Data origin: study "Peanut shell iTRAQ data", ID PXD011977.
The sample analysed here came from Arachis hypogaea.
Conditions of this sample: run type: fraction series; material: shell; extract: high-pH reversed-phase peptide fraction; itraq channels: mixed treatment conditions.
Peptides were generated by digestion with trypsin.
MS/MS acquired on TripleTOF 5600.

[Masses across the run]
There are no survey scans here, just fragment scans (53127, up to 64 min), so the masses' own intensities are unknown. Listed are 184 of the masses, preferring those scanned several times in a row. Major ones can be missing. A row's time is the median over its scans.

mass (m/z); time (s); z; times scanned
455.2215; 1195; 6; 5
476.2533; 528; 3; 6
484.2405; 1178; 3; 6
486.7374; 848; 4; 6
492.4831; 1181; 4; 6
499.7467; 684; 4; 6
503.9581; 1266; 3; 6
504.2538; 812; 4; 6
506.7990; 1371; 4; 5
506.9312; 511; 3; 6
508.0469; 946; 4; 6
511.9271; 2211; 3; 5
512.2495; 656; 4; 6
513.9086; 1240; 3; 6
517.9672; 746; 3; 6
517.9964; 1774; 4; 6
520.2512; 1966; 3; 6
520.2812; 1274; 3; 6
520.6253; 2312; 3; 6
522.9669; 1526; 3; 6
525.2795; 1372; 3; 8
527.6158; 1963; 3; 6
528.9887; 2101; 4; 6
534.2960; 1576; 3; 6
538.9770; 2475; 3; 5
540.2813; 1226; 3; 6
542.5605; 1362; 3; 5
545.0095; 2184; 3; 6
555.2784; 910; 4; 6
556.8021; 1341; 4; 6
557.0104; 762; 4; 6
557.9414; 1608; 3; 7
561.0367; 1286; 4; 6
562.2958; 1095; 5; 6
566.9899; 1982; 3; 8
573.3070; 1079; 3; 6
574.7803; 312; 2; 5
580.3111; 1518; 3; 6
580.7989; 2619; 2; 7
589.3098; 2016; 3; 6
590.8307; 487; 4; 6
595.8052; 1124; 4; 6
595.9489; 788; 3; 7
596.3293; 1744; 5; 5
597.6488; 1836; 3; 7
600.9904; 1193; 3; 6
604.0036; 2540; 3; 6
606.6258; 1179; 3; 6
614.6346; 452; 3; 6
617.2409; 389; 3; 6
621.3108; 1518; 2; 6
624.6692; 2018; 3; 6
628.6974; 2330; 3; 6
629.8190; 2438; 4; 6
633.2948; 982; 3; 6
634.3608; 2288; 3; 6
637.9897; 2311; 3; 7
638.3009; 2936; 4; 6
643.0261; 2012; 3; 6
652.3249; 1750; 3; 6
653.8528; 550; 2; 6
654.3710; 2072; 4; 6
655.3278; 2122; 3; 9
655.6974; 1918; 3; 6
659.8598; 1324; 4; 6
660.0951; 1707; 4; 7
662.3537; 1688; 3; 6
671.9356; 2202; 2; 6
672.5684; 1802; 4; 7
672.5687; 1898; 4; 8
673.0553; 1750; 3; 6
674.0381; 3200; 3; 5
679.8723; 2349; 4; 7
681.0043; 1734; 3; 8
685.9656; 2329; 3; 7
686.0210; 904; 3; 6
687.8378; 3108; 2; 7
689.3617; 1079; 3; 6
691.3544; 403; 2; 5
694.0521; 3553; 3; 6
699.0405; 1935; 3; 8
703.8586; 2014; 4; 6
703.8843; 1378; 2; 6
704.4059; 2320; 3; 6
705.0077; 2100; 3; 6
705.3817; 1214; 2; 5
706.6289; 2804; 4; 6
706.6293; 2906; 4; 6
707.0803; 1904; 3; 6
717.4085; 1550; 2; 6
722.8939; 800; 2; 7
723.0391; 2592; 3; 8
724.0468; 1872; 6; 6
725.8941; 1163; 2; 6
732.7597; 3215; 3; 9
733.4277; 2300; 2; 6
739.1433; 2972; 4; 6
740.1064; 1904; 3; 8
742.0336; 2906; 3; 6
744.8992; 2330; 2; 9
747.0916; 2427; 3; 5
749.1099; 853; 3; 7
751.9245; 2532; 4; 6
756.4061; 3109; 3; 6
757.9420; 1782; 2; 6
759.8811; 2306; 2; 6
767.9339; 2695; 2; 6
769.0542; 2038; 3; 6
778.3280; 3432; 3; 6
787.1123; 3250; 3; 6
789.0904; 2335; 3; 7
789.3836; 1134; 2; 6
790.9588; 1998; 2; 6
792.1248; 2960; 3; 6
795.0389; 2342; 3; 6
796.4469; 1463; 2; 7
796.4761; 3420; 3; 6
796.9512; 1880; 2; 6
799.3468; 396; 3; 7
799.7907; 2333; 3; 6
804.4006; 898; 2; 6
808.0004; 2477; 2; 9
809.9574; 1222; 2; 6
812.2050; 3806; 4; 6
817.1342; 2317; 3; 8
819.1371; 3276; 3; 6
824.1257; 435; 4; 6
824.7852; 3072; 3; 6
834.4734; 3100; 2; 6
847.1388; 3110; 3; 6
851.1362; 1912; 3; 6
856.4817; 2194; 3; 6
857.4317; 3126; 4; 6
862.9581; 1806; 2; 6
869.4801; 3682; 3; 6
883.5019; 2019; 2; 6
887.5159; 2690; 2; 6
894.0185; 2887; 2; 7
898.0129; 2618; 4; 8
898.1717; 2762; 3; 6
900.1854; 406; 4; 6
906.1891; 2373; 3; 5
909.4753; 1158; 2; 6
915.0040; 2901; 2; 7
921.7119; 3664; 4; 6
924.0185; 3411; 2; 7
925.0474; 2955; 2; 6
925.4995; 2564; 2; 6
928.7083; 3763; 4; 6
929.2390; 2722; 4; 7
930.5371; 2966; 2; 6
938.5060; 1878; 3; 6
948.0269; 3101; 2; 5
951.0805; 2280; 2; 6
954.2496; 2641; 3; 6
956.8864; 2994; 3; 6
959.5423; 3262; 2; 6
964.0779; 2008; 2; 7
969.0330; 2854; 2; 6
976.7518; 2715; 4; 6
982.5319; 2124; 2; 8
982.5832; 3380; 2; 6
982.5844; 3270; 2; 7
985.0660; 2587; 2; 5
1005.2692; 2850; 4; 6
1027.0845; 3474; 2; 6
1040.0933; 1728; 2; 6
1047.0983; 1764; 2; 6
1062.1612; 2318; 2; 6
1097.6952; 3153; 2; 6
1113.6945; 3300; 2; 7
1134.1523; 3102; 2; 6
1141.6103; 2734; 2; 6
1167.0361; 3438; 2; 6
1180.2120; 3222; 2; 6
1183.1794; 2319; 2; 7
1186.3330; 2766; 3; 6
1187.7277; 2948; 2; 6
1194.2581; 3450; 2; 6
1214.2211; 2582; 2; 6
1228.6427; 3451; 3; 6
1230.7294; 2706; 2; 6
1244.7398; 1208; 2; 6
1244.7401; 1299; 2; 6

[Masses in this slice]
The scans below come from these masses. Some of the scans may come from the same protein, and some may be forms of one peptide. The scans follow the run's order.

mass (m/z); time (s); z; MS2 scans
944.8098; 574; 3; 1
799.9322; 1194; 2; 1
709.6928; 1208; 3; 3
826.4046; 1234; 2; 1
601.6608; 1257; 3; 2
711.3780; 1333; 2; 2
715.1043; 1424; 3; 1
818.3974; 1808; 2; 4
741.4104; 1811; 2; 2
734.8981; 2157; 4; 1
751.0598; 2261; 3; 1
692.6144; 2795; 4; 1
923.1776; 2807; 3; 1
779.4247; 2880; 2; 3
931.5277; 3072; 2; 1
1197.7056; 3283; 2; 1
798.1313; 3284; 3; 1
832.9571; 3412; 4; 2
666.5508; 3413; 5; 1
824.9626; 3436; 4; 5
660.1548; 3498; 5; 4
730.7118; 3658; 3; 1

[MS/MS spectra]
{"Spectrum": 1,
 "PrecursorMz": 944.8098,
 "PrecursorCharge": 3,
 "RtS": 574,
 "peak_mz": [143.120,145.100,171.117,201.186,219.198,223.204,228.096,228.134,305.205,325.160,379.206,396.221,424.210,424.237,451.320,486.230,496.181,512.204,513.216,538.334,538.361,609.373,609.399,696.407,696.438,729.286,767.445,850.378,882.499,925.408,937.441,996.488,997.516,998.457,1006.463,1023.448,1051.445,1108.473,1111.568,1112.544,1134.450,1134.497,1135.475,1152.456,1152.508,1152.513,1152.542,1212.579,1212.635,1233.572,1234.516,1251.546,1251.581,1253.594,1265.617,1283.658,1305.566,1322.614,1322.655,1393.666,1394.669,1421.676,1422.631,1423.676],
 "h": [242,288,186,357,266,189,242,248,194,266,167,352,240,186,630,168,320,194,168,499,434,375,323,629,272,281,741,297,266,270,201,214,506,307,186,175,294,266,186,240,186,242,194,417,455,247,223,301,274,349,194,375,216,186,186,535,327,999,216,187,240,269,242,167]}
Peaks accounted for: y1 +K[iTRAQ8plex] = 451.320 | y2 +S = 538.361 | y3 +A = 609.399 | y3^2+ = 305.205 | y4 +S = 696.407 | y5 +A = 767.445 | y6 +D = 882.499 | y7 +D = 997.516 | y8 +N = 1111.568 | y9 +T = 1212.579 | y10 +A = 1283.658 | b2 +[Acetyl]-AN = 228.096 | b8 = 850.378 | b10 +SN = 1051.445 | b11 +T = 1152.508 | b12 +V = 1251.546 | b13 +A = 1322.614 | b14 +V = 1421.676 | y10-18 = 1265.617 | y11-18 = 1393.666 | y11-17 = 1394.669 | y20-18^2+ = 1152.542 | b11-18 = 1134.497 | b11-17 = 1135.475 | b12-18 = 1233.572 | b12-17 = 1234.516 | b13-17 = 1305.566 | internal VQ = 228.134
Best hit: [Acetyl]-ANPVSDSHSNTVAVQATNDDASASK[iTRAQ8plex]
Posterior probability: 99%

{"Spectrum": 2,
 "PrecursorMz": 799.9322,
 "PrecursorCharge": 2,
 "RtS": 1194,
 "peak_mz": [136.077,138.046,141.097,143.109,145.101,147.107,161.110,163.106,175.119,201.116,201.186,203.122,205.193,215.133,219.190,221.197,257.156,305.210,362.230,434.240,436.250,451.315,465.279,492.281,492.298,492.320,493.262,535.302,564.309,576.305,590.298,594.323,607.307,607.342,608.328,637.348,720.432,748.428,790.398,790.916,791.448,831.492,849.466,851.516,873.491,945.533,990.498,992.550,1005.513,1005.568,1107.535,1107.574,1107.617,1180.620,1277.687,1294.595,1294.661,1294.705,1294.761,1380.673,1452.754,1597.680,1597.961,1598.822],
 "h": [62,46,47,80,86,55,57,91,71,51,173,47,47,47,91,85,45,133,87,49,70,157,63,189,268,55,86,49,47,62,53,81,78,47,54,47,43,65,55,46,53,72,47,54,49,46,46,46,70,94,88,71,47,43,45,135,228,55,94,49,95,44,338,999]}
Peaks accounted for: y1 +R = 175.119 | y4 +AFV = 492.298 | b1 +[iTRAQ8plex]-G = 362.230 | b3 +MT = 594.323 | b7 = 992.550 | b8 +N[Deamidated] = 1107.574 | y2-17 = 257.156 | y5-17 = 590.298 | y7-17 = 790.398 | b3-18 = 576.305 | a2 = 465.279 | p-18^2+ = 790.916
Best hit: [iTRAQ8plex]-GMTPTSIN[Deamidated]AFVR
Posterior probability: 60%

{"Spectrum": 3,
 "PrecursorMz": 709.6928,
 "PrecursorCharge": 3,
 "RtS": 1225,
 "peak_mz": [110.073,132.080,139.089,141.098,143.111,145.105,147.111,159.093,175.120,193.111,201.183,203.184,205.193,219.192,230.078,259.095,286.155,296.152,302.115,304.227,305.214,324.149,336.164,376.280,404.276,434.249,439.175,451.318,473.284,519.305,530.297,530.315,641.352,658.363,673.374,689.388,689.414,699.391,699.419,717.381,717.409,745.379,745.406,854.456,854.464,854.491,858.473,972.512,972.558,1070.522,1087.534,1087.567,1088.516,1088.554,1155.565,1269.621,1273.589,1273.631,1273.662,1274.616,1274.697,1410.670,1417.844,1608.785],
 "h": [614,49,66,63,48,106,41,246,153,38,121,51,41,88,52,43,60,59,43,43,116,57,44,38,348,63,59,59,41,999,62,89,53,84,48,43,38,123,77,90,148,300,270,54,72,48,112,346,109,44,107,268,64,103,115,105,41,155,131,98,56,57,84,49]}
Peaks accounted for: y1 +R = 175.120 | y4 +GLQ = 473.284 | y5 +G = 530.297 | y6 +Q = 658.363 | y7 +S = 745.406 | y8 +I = 858.473 | y9 +N = 972.512 | y10 +D = 1087.534 | y11 +W = 1273.631 | y12 +H = 1410.670 | y14 +PT = 1608.785 | b1 +[iTRAQ8plex]-V = 404.276 | b2 +D = 519.305 | b4 +PT = 717.409 | b5 +H = 854.464 | b7 +WD = 1155.565 | b8 +N = 1269.621 | y2-17 = 286.155 | y10-17 = 1070.522 | b4-18 = 699.391 | a1 = 376.280 | a4 = 689.414 | internal DN = 230.078 | internal PTH = 336.164 | imm. H = 110.073 | imm. W = 159.093
Best hit: [iTRAQ8plex]-VDPTHWDNISQGGLQR
Posterior probability: 99%

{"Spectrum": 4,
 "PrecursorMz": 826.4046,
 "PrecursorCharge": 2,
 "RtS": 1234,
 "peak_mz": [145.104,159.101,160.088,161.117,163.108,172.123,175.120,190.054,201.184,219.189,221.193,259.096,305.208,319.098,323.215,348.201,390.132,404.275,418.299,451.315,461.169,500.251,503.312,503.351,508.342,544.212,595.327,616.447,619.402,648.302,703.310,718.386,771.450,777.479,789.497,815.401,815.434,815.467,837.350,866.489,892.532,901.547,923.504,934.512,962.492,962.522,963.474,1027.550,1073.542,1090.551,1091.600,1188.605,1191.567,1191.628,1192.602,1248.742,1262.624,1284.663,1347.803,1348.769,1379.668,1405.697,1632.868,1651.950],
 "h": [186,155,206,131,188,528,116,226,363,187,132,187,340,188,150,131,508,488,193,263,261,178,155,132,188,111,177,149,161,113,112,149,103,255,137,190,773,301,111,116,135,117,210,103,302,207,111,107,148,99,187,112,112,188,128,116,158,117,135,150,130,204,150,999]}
Peaks accounted for: y1 +R = 175.120 | y8 = 718.386 | y9 +P = 815.434 | y10 +F = 962.492 | y11 +Q = 1090.551 | y12 +T = 1191.628 | y13 +A = 1262.624 | b1 +[Acetyl]-M[Oxidation] = 190.054 | b2 +E = 319.098 | b3 +A = 390.132 | b4 +A = 461.169 | b7 +TQF = 837.350 | y11-17 = 1073.542 | b5-18 = 544.212
Best hit: [Acetyl]-M[Oxidation]EAATQFPGSAGTLGR
Posterior probability: 99%

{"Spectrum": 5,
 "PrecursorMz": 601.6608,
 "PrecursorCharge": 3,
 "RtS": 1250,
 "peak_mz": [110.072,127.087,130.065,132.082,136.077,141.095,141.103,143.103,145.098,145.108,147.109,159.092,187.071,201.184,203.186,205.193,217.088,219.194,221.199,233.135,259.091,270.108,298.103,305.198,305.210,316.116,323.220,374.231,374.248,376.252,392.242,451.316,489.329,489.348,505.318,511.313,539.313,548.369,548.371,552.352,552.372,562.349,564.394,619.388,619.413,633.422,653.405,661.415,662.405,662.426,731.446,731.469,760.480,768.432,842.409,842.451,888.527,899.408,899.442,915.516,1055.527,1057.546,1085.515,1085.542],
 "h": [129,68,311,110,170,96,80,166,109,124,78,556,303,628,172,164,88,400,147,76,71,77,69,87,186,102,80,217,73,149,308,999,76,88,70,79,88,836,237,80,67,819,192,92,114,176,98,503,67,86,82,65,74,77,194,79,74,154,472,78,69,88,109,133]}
Peaks accounted for: y1 +K[iTRAQ8plex] = 451.316 | y2 +P = 548.371 | y3 +A = 619.413 | b1 +[iTRAQ8plex]-S = 392.242 | b2 +F = 539.313 | b5 +STD = 842.409 | b6 +G = 899.442 | b7 +W = 1085.515 | a2 = 511.313 | imm. W = 159.092 | cleaved tag = 305.210
Best hit: [iTRAQ8plex]-SFSTDGWVAPK[iTRAQ8plex]
Posterior probability: 99%

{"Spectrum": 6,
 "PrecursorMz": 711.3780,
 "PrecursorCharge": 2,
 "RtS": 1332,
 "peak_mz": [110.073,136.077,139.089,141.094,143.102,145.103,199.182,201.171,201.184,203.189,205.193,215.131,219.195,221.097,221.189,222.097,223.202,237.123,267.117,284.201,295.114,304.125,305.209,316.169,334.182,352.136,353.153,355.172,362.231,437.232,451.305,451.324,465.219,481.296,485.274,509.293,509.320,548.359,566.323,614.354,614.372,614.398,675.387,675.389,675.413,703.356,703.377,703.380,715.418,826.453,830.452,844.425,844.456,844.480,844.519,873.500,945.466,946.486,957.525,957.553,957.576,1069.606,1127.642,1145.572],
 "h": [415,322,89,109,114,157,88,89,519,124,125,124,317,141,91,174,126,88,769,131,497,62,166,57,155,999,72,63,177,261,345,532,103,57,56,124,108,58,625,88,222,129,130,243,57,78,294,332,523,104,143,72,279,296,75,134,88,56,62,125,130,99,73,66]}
Peaks accounted for: y1 +K[iTRAQ8plex] = 451.324 | y2 +Y = 614.372 | y3 +T = 715.418 | y4 +E = 844.480 | y5 +I = 957.553 | y7 +GL = 1127.642 | b2 +MY = 295.114 | b3 +G = 352.136 | b4 +L = 465.219 | y4-18 = 826.453 | a2 = 267.117 | internal GLI = 284.201 | imm. Y = 136.077
Best hit: MYGLIETYK[iTRAQ8plex]
Posterior probability: 99%

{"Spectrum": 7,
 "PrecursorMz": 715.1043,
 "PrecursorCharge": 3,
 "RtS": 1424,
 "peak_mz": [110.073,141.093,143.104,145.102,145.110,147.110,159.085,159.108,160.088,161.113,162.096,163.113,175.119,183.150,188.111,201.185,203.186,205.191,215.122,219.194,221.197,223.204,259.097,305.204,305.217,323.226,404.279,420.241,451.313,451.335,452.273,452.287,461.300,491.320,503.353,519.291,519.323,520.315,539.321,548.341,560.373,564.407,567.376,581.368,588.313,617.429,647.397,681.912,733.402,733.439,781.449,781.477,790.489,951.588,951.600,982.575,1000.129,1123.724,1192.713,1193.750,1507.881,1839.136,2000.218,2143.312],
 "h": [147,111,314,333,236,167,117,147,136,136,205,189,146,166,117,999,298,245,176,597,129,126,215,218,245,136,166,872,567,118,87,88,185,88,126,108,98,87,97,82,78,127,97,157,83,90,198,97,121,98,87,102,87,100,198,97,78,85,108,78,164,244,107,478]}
Peaks accounted for: y1 +K[iTRAQ8plex] = 451.313 | y2 +L = 564.407 | y6 = 982.575 | y7^2+ +I = 548.341 | y8 +P = 1192.713 | b1 +[iTRAQ8plex]-D = 420.241 | b3 +VK[iTRAQ8plex] = 951.600 | b5^2+ +PI = 581.368 | y7-18^2+ = 539.321 | b9-18^2+ = 781.449 | a2 = 491.320 | p = 2143.312
Best hit: [iTRAQ8plex]-DVK[iTRAQ8plex]PIAEFALK[iTRAQ8plex]
Posterior probability: 99%

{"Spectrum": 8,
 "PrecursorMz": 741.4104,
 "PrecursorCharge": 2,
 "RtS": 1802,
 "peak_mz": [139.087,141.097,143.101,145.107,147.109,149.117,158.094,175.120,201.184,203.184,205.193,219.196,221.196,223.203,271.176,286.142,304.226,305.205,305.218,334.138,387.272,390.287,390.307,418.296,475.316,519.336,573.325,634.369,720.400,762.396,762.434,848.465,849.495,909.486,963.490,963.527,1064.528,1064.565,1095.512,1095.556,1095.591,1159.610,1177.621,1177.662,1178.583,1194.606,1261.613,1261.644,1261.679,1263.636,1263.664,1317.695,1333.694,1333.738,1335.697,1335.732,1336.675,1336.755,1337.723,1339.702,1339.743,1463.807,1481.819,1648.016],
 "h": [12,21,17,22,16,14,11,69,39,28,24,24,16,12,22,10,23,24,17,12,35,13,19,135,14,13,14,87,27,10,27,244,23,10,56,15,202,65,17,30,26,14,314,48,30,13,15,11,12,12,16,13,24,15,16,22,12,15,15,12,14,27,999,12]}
Peaks accounted for: y1 +R = 175.120 | y3 +VL = 387.272 | y5 +GE = 573.325 | y6 +F = 720.400 | y8 +GA = 848.465 | y9 +D = 963.490 | y10 +T = 1064.528 | b1 +[iTRAQ8plex]-L = 418.296 | b2 +T = 519.336 | b3 +D = 634.369 | b5 +GA = 762.434 | b6 +F = 909.486 | b8 +GE = 1095.556 | y1-17 = 158.094 | y2-17 = 271.176 | a1 = 390.307 | p = 1481.819 | internal FGE = 334.138
Best hit: [iTRAQ8plex]-LTDGAFGEVLR
Posterior probability: 99%

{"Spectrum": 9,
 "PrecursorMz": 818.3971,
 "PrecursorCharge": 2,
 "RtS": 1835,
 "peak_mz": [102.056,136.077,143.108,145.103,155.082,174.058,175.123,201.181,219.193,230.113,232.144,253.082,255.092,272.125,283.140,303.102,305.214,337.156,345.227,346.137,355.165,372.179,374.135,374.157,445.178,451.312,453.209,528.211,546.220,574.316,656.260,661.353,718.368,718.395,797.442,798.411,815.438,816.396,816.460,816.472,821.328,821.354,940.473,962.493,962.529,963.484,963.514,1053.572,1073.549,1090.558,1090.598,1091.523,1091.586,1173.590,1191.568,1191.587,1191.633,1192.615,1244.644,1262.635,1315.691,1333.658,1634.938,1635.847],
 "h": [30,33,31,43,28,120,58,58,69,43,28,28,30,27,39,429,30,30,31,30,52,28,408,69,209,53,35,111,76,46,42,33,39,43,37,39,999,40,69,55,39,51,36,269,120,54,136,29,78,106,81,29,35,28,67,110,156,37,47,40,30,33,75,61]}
Relative to scan 4, the neutral mass is about 16.01 Da lighter. Recurring here: scan 4's y8, y9, y10, y11, y12 and y13.
Peaks accounted for: y2 +GR = 232.144 | y3 +L = 345.227 | y7 = 661.353 | y8 +G = 718.395 | y9 +P = 815.438 | y10 +F = 962.493 | y11 +Q = 1090.558 | y12 +T = 1191.633 | y13 +A = 1262.635 | b1 +[Acetyl]-M = 174.058 | b2 +E = 303.102 | b3 +A = 374.135 | b4 +A = 445.178 | b5 +T = 546.220 | b7 +QF = 821.354 | y9-18 = 797.442 | y9-17 = 798.411 | y11-17 = 1073.549 | y12-18 = 1173.590 | y13-18 = 1244.644 | y14-18 = 1315.691 | b5-18 = 528.211 | b6-18 = 656.260 | a3 = 346.137 | internal PG = 155.082 | internal TQ = 230.113 | internal EAA = 272.125 | imm. E = 102.056
Best hit: [Acetyl]-MEAATQFPGSAGTLGR
Posterior probability: 99%

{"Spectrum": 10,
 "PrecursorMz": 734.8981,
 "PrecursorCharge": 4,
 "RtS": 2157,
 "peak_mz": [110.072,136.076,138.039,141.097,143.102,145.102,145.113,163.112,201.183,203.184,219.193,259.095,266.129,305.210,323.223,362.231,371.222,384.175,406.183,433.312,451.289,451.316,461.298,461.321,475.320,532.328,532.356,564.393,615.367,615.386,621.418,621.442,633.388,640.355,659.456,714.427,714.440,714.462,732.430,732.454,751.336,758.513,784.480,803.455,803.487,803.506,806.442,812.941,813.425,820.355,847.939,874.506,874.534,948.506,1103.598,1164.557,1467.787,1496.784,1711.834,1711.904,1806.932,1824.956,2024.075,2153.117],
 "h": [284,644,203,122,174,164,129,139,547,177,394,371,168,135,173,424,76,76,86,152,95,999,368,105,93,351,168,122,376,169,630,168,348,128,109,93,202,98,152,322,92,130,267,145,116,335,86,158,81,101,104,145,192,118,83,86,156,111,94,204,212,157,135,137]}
Peaks accounted for: y1 +K[iTRAQ8plex] = 451.316 | y2 +I = 564.393 | y3 +G = 621.418 | y4 +Y = 784.480 | b1 +[iTRAQ8plex]-G = 362.231 | b2 +V = 461.298 | b3 +A = 532.328 | b4 +T = 633.388 | b5 +V = 732.454 | b6 +A = 803.487 | b7 +A = 874.534 | b13 = 1496.784 | b14^2+ +Q = 812.941 | b15 +S = 1711.904 | b16 +L = 1824.956 | b17^2+ +A = 948.506 | b18 +Q = 2024.075 | b19 +E = 2153.117 | b4-18 = 615.386 | b5-18 = 714.440 | b15-17^2+ = 847.939 | b16-18 = 1806.932 | a2 = 433.312 | imm. H = 110.072 | imm. Y = 136.076 | cleaved tag = 305.210
Best hit: [iTRAQ8plex]-GVATVAALDADAHQSLAQEYGIK[iTRAQ8plex]
Posterior probability: 99%

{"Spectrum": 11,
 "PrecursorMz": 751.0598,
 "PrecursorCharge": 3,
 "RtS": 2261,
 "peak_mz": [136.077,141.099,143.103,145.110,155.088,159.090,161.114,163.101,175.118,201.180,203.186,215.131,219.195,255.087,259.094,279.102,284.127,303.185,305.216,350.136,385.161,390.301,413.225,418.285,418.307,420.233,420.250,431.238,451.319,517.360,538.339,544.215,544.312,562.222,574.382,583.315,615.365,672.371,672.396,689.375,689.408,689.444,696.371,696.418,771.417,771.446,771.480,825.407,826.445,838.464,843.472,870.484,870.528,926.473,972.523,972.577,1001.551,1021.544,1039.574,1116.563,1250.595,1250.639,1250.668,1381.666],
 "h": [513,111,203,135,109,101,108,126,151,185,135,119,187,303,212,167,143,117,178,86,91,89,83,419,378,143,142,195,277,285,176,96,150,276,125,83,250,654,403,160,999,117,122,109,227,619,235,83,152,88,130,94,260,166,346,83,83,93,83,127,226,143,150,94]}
Peaks accounted for: y1 +R = 175.118 | y3 +QQ = 431.238 | y4 +I = 544.312 | y5 +A = 615.365 | y6 +G = 672.371 | y7 +V = 771.446 | y8 +V = 870.528 | y9 +M = 1001.551 | y10 +D = 1116.563 | b2 +[iTRAQ8plex]-IV = 517.360 | b3 +G = 574.382 | b4 +D = 689.408 | b6 +PG = 843.472 | b7 +E = 972.523 | b9 +YD = 1250.639 | b10 +M = 1381.666 | y3-18 = 413.225 | a1 = 390.301 | imm. Y = 136.077
Best hit: [iTRAQ8plex]-IVGDPGEYDMVVGAIQQR
Posterior probability: 99%

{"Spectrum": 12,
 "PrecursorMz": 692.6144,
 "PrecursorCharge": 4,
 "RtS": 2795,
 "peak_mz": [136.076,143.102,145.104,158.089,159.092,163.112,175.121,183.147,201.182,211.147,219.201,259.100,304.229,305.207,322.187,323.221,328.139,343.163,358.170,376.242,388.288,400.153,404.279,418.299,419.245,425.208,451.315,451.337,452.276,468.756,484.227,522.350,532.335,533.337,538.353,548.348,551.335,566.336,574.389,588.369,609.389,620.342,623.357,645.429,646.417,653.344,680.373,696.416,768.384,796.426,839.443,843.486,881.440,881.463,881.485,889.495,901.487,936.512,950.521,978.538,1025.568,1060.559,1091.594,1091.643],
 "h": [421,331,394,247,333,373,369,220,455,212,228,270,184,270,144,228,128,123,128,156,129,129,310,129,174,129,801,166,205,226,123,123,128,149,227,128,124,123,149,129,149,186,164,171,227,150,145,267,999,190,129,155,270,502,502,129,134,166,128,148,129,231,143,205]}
Peaks accounted for: y1 +K[iTRAQ8plex] = 451.315 | y2 +D = 566.336 | y3 +G = 623.357 | y5 +TD = 839.443 | y6 +P = 936.512 | y6^2+ = 468.756 | b4 = 653.344 | b5 +D = 768.384 | b6 +L = 881.463 | b7 +P = 978.538 | b8 +I = 1091.594 | a7 = 950.521 | internal GEVG = 343.163 | imm. Y = 136.076 | imm. W = 159.092
Best hit: [iTRAQ8plex]-AGYGDLPIIVGEVGWPTDGDK[iTRAQ8plex]
Posterior probability: 99%

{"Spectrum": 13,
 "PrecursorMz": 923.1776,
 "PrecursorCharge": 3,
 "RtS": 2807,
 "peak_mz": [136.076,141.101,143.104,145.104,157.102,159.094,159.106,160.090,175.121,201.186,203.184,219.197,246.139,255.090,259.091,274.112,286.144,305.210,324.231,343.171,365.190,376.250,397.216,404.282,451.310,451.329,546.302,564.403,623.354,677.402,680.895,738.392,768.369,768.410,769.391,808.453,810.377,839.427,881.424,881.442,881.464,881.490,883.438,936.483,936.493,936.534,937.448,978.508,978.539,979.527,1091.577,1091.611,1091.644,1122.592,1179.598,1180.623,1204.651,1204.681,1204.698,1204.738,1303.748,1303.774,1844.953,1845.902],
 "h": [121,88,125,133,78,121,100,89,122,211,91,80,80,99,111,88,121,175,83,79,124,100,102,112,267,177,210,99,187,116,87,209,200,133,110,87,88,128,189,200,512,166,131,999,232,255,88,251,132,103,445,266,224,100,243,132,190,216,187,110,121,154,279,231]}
Same neutral mass as scan 12, in a different charge state and at about the same time. Shared peaks include scan 12's b5, b6, b8, y1, y5 and y6.
Peaks accounted for: y1 +K[iTRAQ8plex] = 451.310 | y4 +DGD = 738.392 | y5 +T = 839.427 | y6 +P = 936.493 | y7 +W = 1122.592 | y8 +G = 1179.598 | b1 +[iTRAQ8plex]-A = 376.250 | b5 = 768.369 | b6 +L = 881.464 | b7 +P = 978.508 | b8 +I = 1091.611 | b9 +I = 1204.681 | b10 +V = 1303.748 | imm. Y = 136.076 | imm. W = 159.094 | cleaved tag = 305.210
Best hit: [iTRAQ8plex]-AGYGDLPIIVGEVGWPTDGDK[iTRAQ8plex]
Posterior probability: 99%

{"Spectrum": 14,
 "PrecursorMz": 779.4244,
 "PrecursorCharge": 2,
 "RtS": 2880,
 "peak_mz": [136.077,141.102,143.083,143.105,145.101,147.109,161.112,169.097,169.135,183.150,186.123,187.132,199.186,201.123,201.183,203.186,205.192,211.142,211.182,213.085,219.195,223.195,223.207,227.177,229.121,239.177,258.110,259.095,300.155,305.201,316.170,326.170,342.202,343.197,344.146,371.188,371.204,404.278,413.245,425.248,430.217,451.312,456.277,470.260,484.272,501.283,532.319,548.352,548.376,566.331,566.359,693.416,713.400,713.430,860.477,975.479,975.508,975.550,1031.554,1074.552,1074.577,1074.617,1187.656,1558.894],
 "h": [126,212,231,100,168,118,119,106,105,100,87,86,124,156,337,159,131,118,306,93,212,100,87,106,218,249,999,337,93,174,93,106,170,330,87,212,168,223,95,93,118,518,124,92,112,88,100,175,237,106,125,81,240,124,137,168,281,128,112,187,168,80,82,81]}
Peaks accounted for: y1 +K[iTRAQ8plex] = 451.312 | y3 +FD = 713.400 | y4 +F = 860.477 | y5 +D = 975.508 | y6 +V = 1074.577 | y7 +L = 1187.656 | b2 +AA = 143.083 | b3 +D = 258.110 | b4 +L = 371.188 | b5 +L = 484.272 | a4 = 343.197 | a5 = 456.277 | internal ADL = 300.155 | internal DLL = 342.202
Best hit: AADLLVDFFDK[iTRAQ8plex]
Posterior probability: 99%

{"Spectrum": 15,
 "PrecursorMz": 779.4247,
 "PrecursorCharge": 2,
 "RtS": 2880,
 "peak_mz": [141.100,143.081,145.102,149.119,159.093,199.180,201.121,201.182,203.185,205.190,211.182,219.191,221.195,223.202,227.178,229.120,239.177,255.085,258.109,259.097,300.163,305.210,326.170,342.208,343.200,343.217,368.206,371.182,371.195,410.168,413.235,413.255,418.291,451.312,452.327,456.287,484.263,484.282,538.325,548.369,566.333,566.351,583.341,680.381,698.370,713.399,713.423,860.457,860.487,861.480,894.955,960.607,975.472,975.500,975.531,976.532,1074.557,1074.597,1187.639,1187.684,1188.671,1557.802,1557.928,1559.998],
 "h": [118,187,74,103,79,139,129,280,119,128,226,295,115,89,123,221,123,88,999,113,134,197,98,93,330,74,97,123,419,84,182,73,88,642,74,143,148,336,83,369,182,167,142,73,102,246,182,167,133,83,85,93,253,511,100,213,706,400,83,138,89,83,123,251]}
Same precursor as scan 14 and at about the same time. Recurring here: scan 14's b3, b4, b5, y1, y4, y5, y6 and y7.
Peaks accounted for: y1 +K[iTRAQ8plex] = 451.312 | y2 +D = 566.351 | y3 +F = 713.423 | y4 +F = 860.487 | y5 +D = 975.500 | y6 +V = 1074.597 | y7 +L = 1187.639 | b2 +AA = 143.081 | b3 +D = 258.109 | b4 +L = 371.195 | b5 +L = 484.282 | b6 +V = 583.341 | b7 +D = 698.370 | a4 = 343.200
Best hit: AADLLVDFFDK[iTRAQ8plex]
Posterior probability: 99%

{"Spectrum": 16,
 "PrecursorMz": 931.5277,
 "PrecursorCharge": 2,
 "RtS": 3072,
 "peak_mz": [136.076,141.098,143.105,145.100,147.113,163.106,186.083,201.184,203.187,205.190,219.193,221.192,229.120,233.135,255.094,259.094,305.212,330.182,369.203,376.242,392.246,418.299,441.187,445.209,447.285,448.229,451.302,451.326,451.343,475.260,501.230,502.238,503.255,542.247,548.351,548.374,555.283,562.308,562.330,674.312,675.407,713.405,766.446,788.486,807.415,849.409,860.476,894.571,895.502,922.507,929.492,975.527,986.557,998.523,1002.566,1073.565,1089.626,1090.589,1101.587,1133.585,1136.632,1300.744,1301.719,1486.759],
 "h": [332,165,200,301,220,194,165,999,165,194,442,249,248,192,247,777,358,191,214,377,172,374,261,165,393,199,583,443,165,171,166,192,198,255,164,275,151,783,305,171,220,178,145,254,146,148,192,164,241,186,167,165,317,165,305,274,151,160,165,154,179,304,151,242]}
Relative to scan 15, the neutral mass is about 304.21 Da heavier. Recurring here: that scan's y4. Moved by the same mass: scan 15's b2 to 447.285, b3 to 562.308, b4 to 675.407, b5 to 788.486, b7 to 1002.566.
Peaks accounted for: y1 +K[iTRAQ8plex] = 451.326 | y3 +FD = 713.405 | y4 +F = 860.476 | y5 +D = 975.527 | y8 +LLV = 1300.744 | b1 +[iTRAQ8plex]-A = 376.242 | b2 +A = 447.285 | b3 +D = 562.308 | b4 +L = 675.407 | b5 +L = 788.486 | b7 +VD = 1002.566 | p-18^2+ = 922.507 | cleaved tag = 305.212
Best hit: [iTRAQ8plex]-AADLLVDFFDK[iTRAQ8plex]
Posterior probability: 99%

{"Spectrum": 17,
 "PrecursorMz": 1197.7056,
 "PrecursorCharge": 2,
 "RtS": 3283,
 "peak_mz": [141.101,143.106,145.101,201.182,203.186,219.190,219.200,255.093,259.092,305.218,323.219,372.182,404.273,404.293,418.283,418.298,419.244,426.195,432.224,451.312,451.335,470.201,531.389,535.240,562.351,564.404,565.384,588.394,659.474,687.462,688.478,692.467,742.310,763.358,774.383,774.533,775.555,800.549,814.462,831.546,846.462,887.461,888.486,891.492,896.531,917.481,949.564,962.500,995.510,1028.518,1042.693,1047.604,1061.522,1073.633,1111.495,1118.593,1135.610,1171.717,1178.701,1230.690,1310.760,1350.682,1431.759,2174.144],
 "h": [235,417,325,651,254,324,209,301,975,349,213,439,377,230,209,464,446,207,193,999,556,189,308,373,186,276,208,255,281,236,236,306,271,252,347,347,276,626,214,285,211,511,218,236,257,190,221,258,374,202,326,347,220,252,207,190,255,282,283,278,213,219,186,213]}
Peaks accounted for: y1 +K[iTRAQ8plex] = 451.312 | y3 +LQ = 692.467 | y6 +PEE = 1047.604 | y9 +ESS = 1350.682 | b1 +[iTRAQ8plex]-L = 418.298 | b2 +L = 531.389 | b3 +G = 588.394 | b4 +V = 687.462 | b5 +I = 800.549 | b7 +LE = 1042.693 | b8 +E = 1171.717 | y2-17 = 562.351 | a4 = 659.474
Best hit: [iTRAQ8plex]-LLGVILEESSPEELQK[iTRAQ8plex] picked at isotope +2
Posterior probability: 99%

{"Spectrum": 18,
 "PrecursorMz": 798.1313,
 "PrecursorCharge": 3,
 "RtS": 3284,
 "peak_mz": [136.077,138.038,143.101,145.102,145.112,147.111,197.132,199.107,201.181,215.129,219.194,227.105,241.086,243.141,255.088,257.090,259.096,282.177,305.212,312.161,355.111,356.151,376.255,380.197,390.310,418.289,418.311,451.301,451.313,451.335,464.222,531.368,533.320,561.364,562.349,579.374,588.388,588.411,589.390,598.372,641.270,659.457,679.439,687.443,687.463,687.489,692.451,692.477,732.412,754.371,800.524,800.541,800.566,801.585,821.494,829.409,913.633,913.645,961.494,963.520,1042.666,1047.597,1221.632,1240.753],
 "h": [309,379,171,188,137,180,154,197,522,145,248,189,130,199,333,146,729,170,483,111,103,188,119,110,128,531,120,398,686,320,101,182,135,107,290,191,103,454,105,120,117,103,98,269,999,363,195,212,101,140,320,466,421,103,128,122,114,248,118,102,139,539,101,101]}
Peaks accounted for: y1 +K[iTRAQ8plex] = 451.313 | y2 +Q = 579.374 | y3 +L = 692.451 | y4 +E = 821.494 | y6 +PE = 1047.597 | y8 +SS = 1221.632 | b1 +[iTRAQ8plex]-L = 418.289 | b2 +L = 531.368 | b3 +G = 588.411 | b4 +V = 687.463 | b5 +I = 800.566 | b6 +L = 913.633 | b7 +E = 1042.666 | y2-18 = 561.364 | y2-17 = 562.349 | b9-18 = 1240.753 | cleaved tag = 305.212
Best hit: [iTRAQ8plex]-LLGVILEESSPEELQK[iTRAQ8plex]
Posterior probability: 99%

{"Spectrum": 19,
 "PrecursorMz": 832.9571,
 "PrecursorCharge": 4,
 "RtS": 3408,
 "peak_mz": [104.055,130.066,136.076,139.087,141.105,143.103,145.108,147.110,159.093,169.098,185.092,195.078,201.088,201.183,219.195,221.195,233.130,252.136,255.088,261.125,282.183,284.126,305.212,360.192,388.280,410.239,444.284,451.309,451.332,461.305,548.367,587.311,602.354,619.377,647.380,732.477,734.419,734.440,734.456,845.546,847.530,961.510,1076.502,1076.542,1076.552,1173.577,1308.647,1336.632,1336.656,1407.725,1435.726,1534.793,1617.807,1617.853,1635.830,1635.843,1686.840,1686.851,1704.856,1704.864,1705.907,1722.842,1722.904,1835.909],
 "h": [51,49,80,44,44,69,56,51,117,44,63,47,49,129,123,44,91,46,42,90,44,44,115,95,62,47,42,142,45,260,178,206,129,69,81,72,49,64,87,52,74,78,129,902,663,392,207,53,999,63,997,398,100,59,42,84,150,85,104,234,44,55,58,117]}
Peaks accounted for: y2 +K[iTRAQ8plex]P = 548.367 | y3 +W = 734.456 | y4 +L = 847.530 | b1 +[iTRAQ8plex]-R = 461.305 | b6 = 961.510 | b7 +D = 1076.542 | b8 +P = 1173.577 | b9 +Y = 1336.656 | b10 +V = 1435.726 | b11 +V = 1534.793 | b12 +T = 1635.843 | b12-18 = 1617.853 | b13-18 = 1704.864 | b14-18 = 1835.909 | a10 = 1407.725 | internal PA = 169.098 | internal PYV = 360.192 | internal ILWK[iTRAQ8plex] = 845.546 | imm. M = 104.055 | imm. Y = 136.076 | imm. W = 159.093 | cleaved tag = 305.212
Best hit: [iTRAQ8plex]-RPASNMDPYVVTSMIAETTILWK[iTRAQ8plex]P
Posterior probability: 99%

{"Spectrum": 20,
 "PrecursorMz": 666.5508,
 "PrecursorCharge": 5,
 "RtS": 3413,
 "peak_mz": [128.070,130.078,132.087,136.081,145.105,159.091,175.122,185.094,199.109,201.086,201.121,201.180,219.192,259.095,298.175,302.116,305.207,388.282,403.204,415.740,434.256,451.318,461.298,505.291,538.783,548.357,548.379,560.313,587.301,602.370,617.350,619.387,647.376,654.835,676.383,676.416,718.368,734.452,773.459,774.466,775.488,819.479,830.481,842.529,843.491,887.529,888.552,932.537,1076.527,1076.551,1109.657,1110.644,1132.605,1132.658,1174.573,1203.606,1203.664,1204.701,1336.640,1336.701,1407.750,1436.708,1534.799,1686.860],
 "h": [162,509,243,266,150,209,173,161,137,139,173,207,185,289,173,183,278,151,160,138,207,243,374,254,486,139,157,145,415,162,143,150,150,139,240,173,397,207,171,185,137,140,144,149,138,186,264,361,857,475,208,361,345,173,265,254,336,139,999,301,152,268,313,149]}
The same neutral mass as scan 19, in a different charge state and at about the same time. The peaks in common include that scan's b7, b9, b11, y2 and y3.
Peaks accounted for: y2 +K[iTRAQ8plex]P = 548.379 | y3 +W = 734.452 | b5 = 830.481 | b5^2+ = 415.740 | b7 +MD = 1076.551 | b7^2+ = 538.783 | b8^2+ +P = 587.301 | b9 +Y = 1336.640 | b10^2+ +V = 718.368 | b11 +V = 1534.799 | internal SMIA = 403.204 | imm. W = 159.091
Best hit: [iTRAQ8plex]-RPASNMDPYVVTSMIAETTILWK[iTRAQ8plex]P
Posterior probability: 90%

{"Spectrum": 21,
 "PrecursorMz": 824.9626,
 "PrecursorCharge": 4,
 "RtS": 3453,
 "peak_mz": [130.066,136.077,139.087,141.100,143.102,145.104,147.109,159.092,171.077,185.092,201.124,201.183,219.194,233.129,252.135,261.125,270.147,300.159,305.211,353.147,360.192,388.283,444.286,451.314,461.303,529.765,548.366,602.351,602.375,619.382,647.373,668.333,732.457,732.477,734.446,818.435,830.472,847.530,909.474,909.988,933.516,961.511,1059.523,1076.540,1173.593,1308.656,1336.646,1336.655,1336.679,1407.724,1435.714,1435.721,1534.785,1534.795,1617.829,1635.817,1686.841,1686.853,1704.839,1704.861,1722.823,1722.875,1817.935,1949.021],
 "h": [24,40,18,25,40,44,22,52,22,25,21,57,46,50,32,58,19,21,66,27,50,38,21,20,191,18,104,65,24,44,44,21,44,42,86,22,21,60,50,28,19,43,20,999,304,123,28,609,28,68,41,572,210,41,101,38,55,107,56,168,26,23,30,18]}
Peaks accounted for: y2 +K[iTRAQ8plex]P = 548.366 | y3 +W = 734.446 | y4 +L = 847.530 | b1 +[iTRAQ8plex]-R = 461.303 | b5 = 830.472 | b6 +M = 961.511 | b7 +D = 1076.540 | b8 +P = 1173.593 | b9 +Y = 1336.655 | b10 +V = 1435.721 | b11 +V = 1534.795 | b12 +T = 1635.817 | b12^2+ = 818.435 | b13 +S = 1722.875 | b15 +LI = 1949.021 | b7-17 = 1059.523 | b7-18^2+ = 529.765 | b12-18 = 1617.829 | b13-18 = 1704.861 | b14-18 = 1817.935 | b14-18^2+ = 909.474 | a6 = 933.516 | a9 = 1308.656 | a10 = 1407.724 | internal VT = 201.124 | internal PYV = 360.192 | internal WK[iTRAQ8plex] = 619.382 | imm. Y = 136.077 | imm. W = 159.092 | cleaved tag = 305.211
Best hit: [iTRAQ8plex]-RPASNMDPYVVTSLIADTTILWK[iTRAQ8plex]P
Posterior probability: 99%

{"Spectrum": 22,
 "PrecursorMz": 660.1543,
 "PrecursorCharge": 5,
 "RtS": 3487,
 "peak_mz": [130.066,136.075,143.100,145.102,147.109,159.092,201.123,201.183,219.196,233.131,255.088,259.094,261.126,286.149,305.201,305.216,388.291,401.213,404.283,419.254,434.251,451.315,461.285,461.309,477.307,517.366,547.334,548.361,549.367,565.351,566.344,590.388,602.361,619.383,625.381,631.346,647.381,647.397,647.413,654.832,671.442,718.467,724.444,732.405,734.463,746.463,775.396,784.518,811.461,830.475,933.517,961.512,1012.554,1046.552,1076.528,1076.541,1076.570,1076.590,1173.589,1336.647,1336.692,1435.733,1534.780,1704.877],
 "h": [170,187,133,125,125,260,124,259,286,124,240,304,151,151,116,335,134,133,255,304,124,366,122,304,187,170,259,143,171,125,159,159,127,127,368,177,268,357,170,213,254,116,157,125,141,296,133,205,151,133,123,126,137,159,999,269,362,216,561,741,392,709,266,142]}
The same neutral mass as scan 21, in a different charge state. Shared peaks include scan 21's b5, b6, b7, b8, b9, b10, b11 and y2.
Peaks accounted for: y2 +K[iTRAQ8plex]P = 548.361 | b1 +[iTRAQ8plex]-R = 461.309 | b5 = 830.475 | b6 +M = 961.512 | b7 +D = 1076.541 | b8 +P = 1173.589 | b9 +Y = 1336.647 | b10 +V = 1435.733 | b11 +V = 1534.780 | b13-18 = 1704.877 | a6 = 933.517 | imm. Y = 136.075 | imm. W = 159.092
Best hit: [iTRAQ8plex]-RPASNMDPYVVTSLIADTTILWK[iTRAQ8plex]P
Posterior probability: 90%

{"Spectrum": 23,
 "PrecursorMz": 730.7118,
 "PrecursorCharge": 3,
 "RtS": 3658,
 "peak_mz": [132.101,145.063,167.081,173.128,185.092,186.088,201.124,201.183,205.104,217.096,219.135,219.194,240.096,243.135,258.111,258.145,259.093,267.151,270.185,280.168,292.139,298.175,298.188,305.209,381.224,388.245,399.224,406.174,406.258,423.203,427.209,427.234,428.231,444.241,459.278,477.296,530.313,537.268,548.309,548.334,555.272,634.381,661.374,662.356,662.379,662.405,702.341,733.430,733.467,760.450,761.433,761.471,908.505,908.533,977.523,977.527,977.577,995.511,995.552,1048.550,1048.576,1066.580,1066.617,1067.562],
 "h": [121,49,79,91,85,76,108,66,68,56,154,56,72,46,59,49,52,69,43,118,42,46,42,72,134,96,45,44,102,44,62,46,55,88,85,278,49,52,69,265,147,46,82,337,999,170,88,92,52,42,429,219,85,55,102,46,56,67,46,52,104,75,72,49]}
Peaks accounted for: y1 +I = 132.101 | y2 +S = 219.135 | b1 +[iTRAQ8plex]-T = 406.258 | b2 +A = 477.296 | b3 +A = 548.334 | b4 +N = 662.379 | b5 +V = 761.433 | b6 +F = 908.505 | b7 +S = 995.552 | b8 +A = 1066.580 | y2-18 = 201.124 | y3-18 = 258.145 | b2-18 = 459.278 | b3-18 = 530.313 | b7-18 = 977.527 | b8-18 = 1048.576 | a4 = 634.381 | internal PS-18 = 167.081 | internal PS = 185.092 | internal AN = 186.088 | internal LE = 243.135 | internal PSL = 298.175 | internal QFF = 423.203 | internal PSLEQ = 555.272 | internal PSLEQF = 702.341 | cleaved tag = 305.209
Best hit: [iTRAQ8plex]-TAANVFSAPSLEQFFGSI
Posterior probability: 99%

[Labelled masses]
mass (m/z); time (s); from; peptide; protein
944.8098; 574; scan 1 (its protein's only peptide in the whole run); [Acetyl]-ANPVSDSHSNTVAVQATNDDASASK[iTRAQ8plex]; Leucine carboxyl methyltransferase 1 homolog (A0A445DC48) (rests on one peptide)
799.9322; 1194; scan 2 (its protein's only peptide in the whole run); [iTRAQ8plex]-GMTPTSIN[Deamidated]AFVR (uncertain); glutamine--tRNA ligase (A0A444XUY1), if the peptide is right (rests on one peptide)
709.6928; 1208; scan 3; [iTRAQ8plex]-VDPTHWDNISQGGLQR; Sucrose synthase (A0A444ZAX5)
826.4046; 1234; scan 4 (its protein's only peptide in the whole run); [Acetyl]-M[Oxidation]EAATQFPGSAGTLGR; pyruvate decarboxylase (A0A445BBS5) (rests on one peptide)
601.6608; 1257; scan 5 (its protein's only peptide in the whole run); [iTRAQ8plex]-SFSTDGWVAPK[iTRAQ8plex]; beta-ketoacyl-[acyl-carrier-protein] synthase I (A0A445EPL9) (rests on one peptide)
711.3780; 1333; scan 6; MYGLIETYK[iTRAQ8plex]; Sucrose synthase (A0A444ZAX5)
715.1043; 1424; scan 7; [iTRAQ8plex]-DVK[iTRAQ8plex]PIAEFALK[iTRAQ8plex]; protein disulfide-isomerase (A0A445C4N5)
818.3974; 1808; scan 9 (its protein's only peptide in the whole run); [Acetyl]-MEAATQFPGSAGTLGR; pyruvate decarboxylase (A0A445BBS5) (rests on one peptide)
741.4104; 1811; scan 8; [iTRAQ8plex]-LTDGAFGEVLR; Sucrose synthase (A0A444ZAX5)
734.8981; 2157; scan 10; [iTRAQ8plex]-GVATVAALDADAHQSLAQEYGIK[iTRAQ8plex]; protein disulfide-isomerase (A0A445C4N5)
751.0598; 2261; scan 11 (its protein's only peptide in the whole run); [iTRAQ8plex]-IVGDPGEYDMVVGAIQQR; Alpha-ketoglutarate-dependent dioxygenase AlkB-like domain-containing protein (A0A444ZST5) (rests on one peptide)
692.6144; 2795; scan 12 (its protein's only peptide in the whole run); [iTRAQ8plex]-AGYGDLPIIVGEVGWPTDGDK[iTRAQ8plex]; glucan endo-1,3-beta-D-glucosidase (A0A445CSY3) (rests on one peptide)
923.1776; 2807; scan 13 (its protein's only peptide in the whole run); [iTRAQ8plex]-AGYGDLPIIVGEVGWPTDGDK[iTRAQ8plex]; glucan endo-1,3-beta-D-glucosidase (A0A445CSY3) (rests on one peptide)
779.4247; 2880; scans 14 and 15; AADLLVDFFDK[iTRAQ8plex]; Sucrose synthase (A0A444ZAX5)
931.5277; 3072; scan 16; [iTRAQ8plex]-AADLLVDFFDK[iTRAQ8plex]; Sucrose synthase (A0A444ZAX5)
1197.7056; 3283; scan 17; [iTRAQ8plex]-LLGVILEESSPEELQK[iTRAQ8plex] picked at isotope +2; Peroxisome biogenesis protein 22 (A0A445BWW0)
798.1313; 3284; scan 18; [iTRAQ8plex]-LLGVILEESSPEELQK[iTRAQ8plex]; Peroxisome biogenesis protein 22 (A0A445BWW0)
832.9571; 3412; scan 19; [iTRAQ8plex]-RPASNMDPYVVTSMIAETTILWK[iTRAQ8plex]P; Glutamine synthetase (A0A445D1F4)
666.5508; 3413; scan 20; [iTRAQ8plex]-RPASNMDPYVVTSMIAETTILWK[iTRAQ8plex]P; Glutamine synthetase (A0A445D1F4)
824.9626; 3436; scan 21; [iTRAQ8plex]-RPASNMDPYVVTSLIADTTILWK[iTRAQ8plex]P; a variant or close relative of Glutamine synthetase (A0A445D1F4)
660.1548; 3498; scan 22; [iTRAQ8plex]-RPASNMDPYVVTSLIADTTILWK[iTRAQ8plex]P; a variant or close relative of Glutamine synthetase (A0A445D1F4)
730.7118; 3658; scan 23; [iTRAQ8plex]-TAANVFSAPSLEQFFGSI; Peroxisome biogenesis protein 22 (A0A445BWW0)

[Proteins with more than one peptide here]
- Scans 3, 6, 8, 14, 15 and 16: 4 peptides of Sucrose synthase (Ahy_B04g068888, A0A444ZAX5). These scans cover residues 62-72, 627-635, 718-728 and 731-746 of its 806 residues.
- Scans 7 and 10: 2 peptides of protein disulfide-isomerase (Ahy_A07g031686, A0A445C4N5). These scans cover residues 82-104 and 126-136 of its 438 residues.
- Scans 17, 18 and 23: 2 peptides of Peroxisome biogenesis protein 22 (Ahy_A08g039645, A0A445BWW0). These scans cover residues 170-185 and 291-308 of its 308 residues.
- Scans 19, 20, 21 and 22: 2 peptides of Glutamine synthetase (Ahy_A05g022752, A0A445D1F4) or of its close relatives.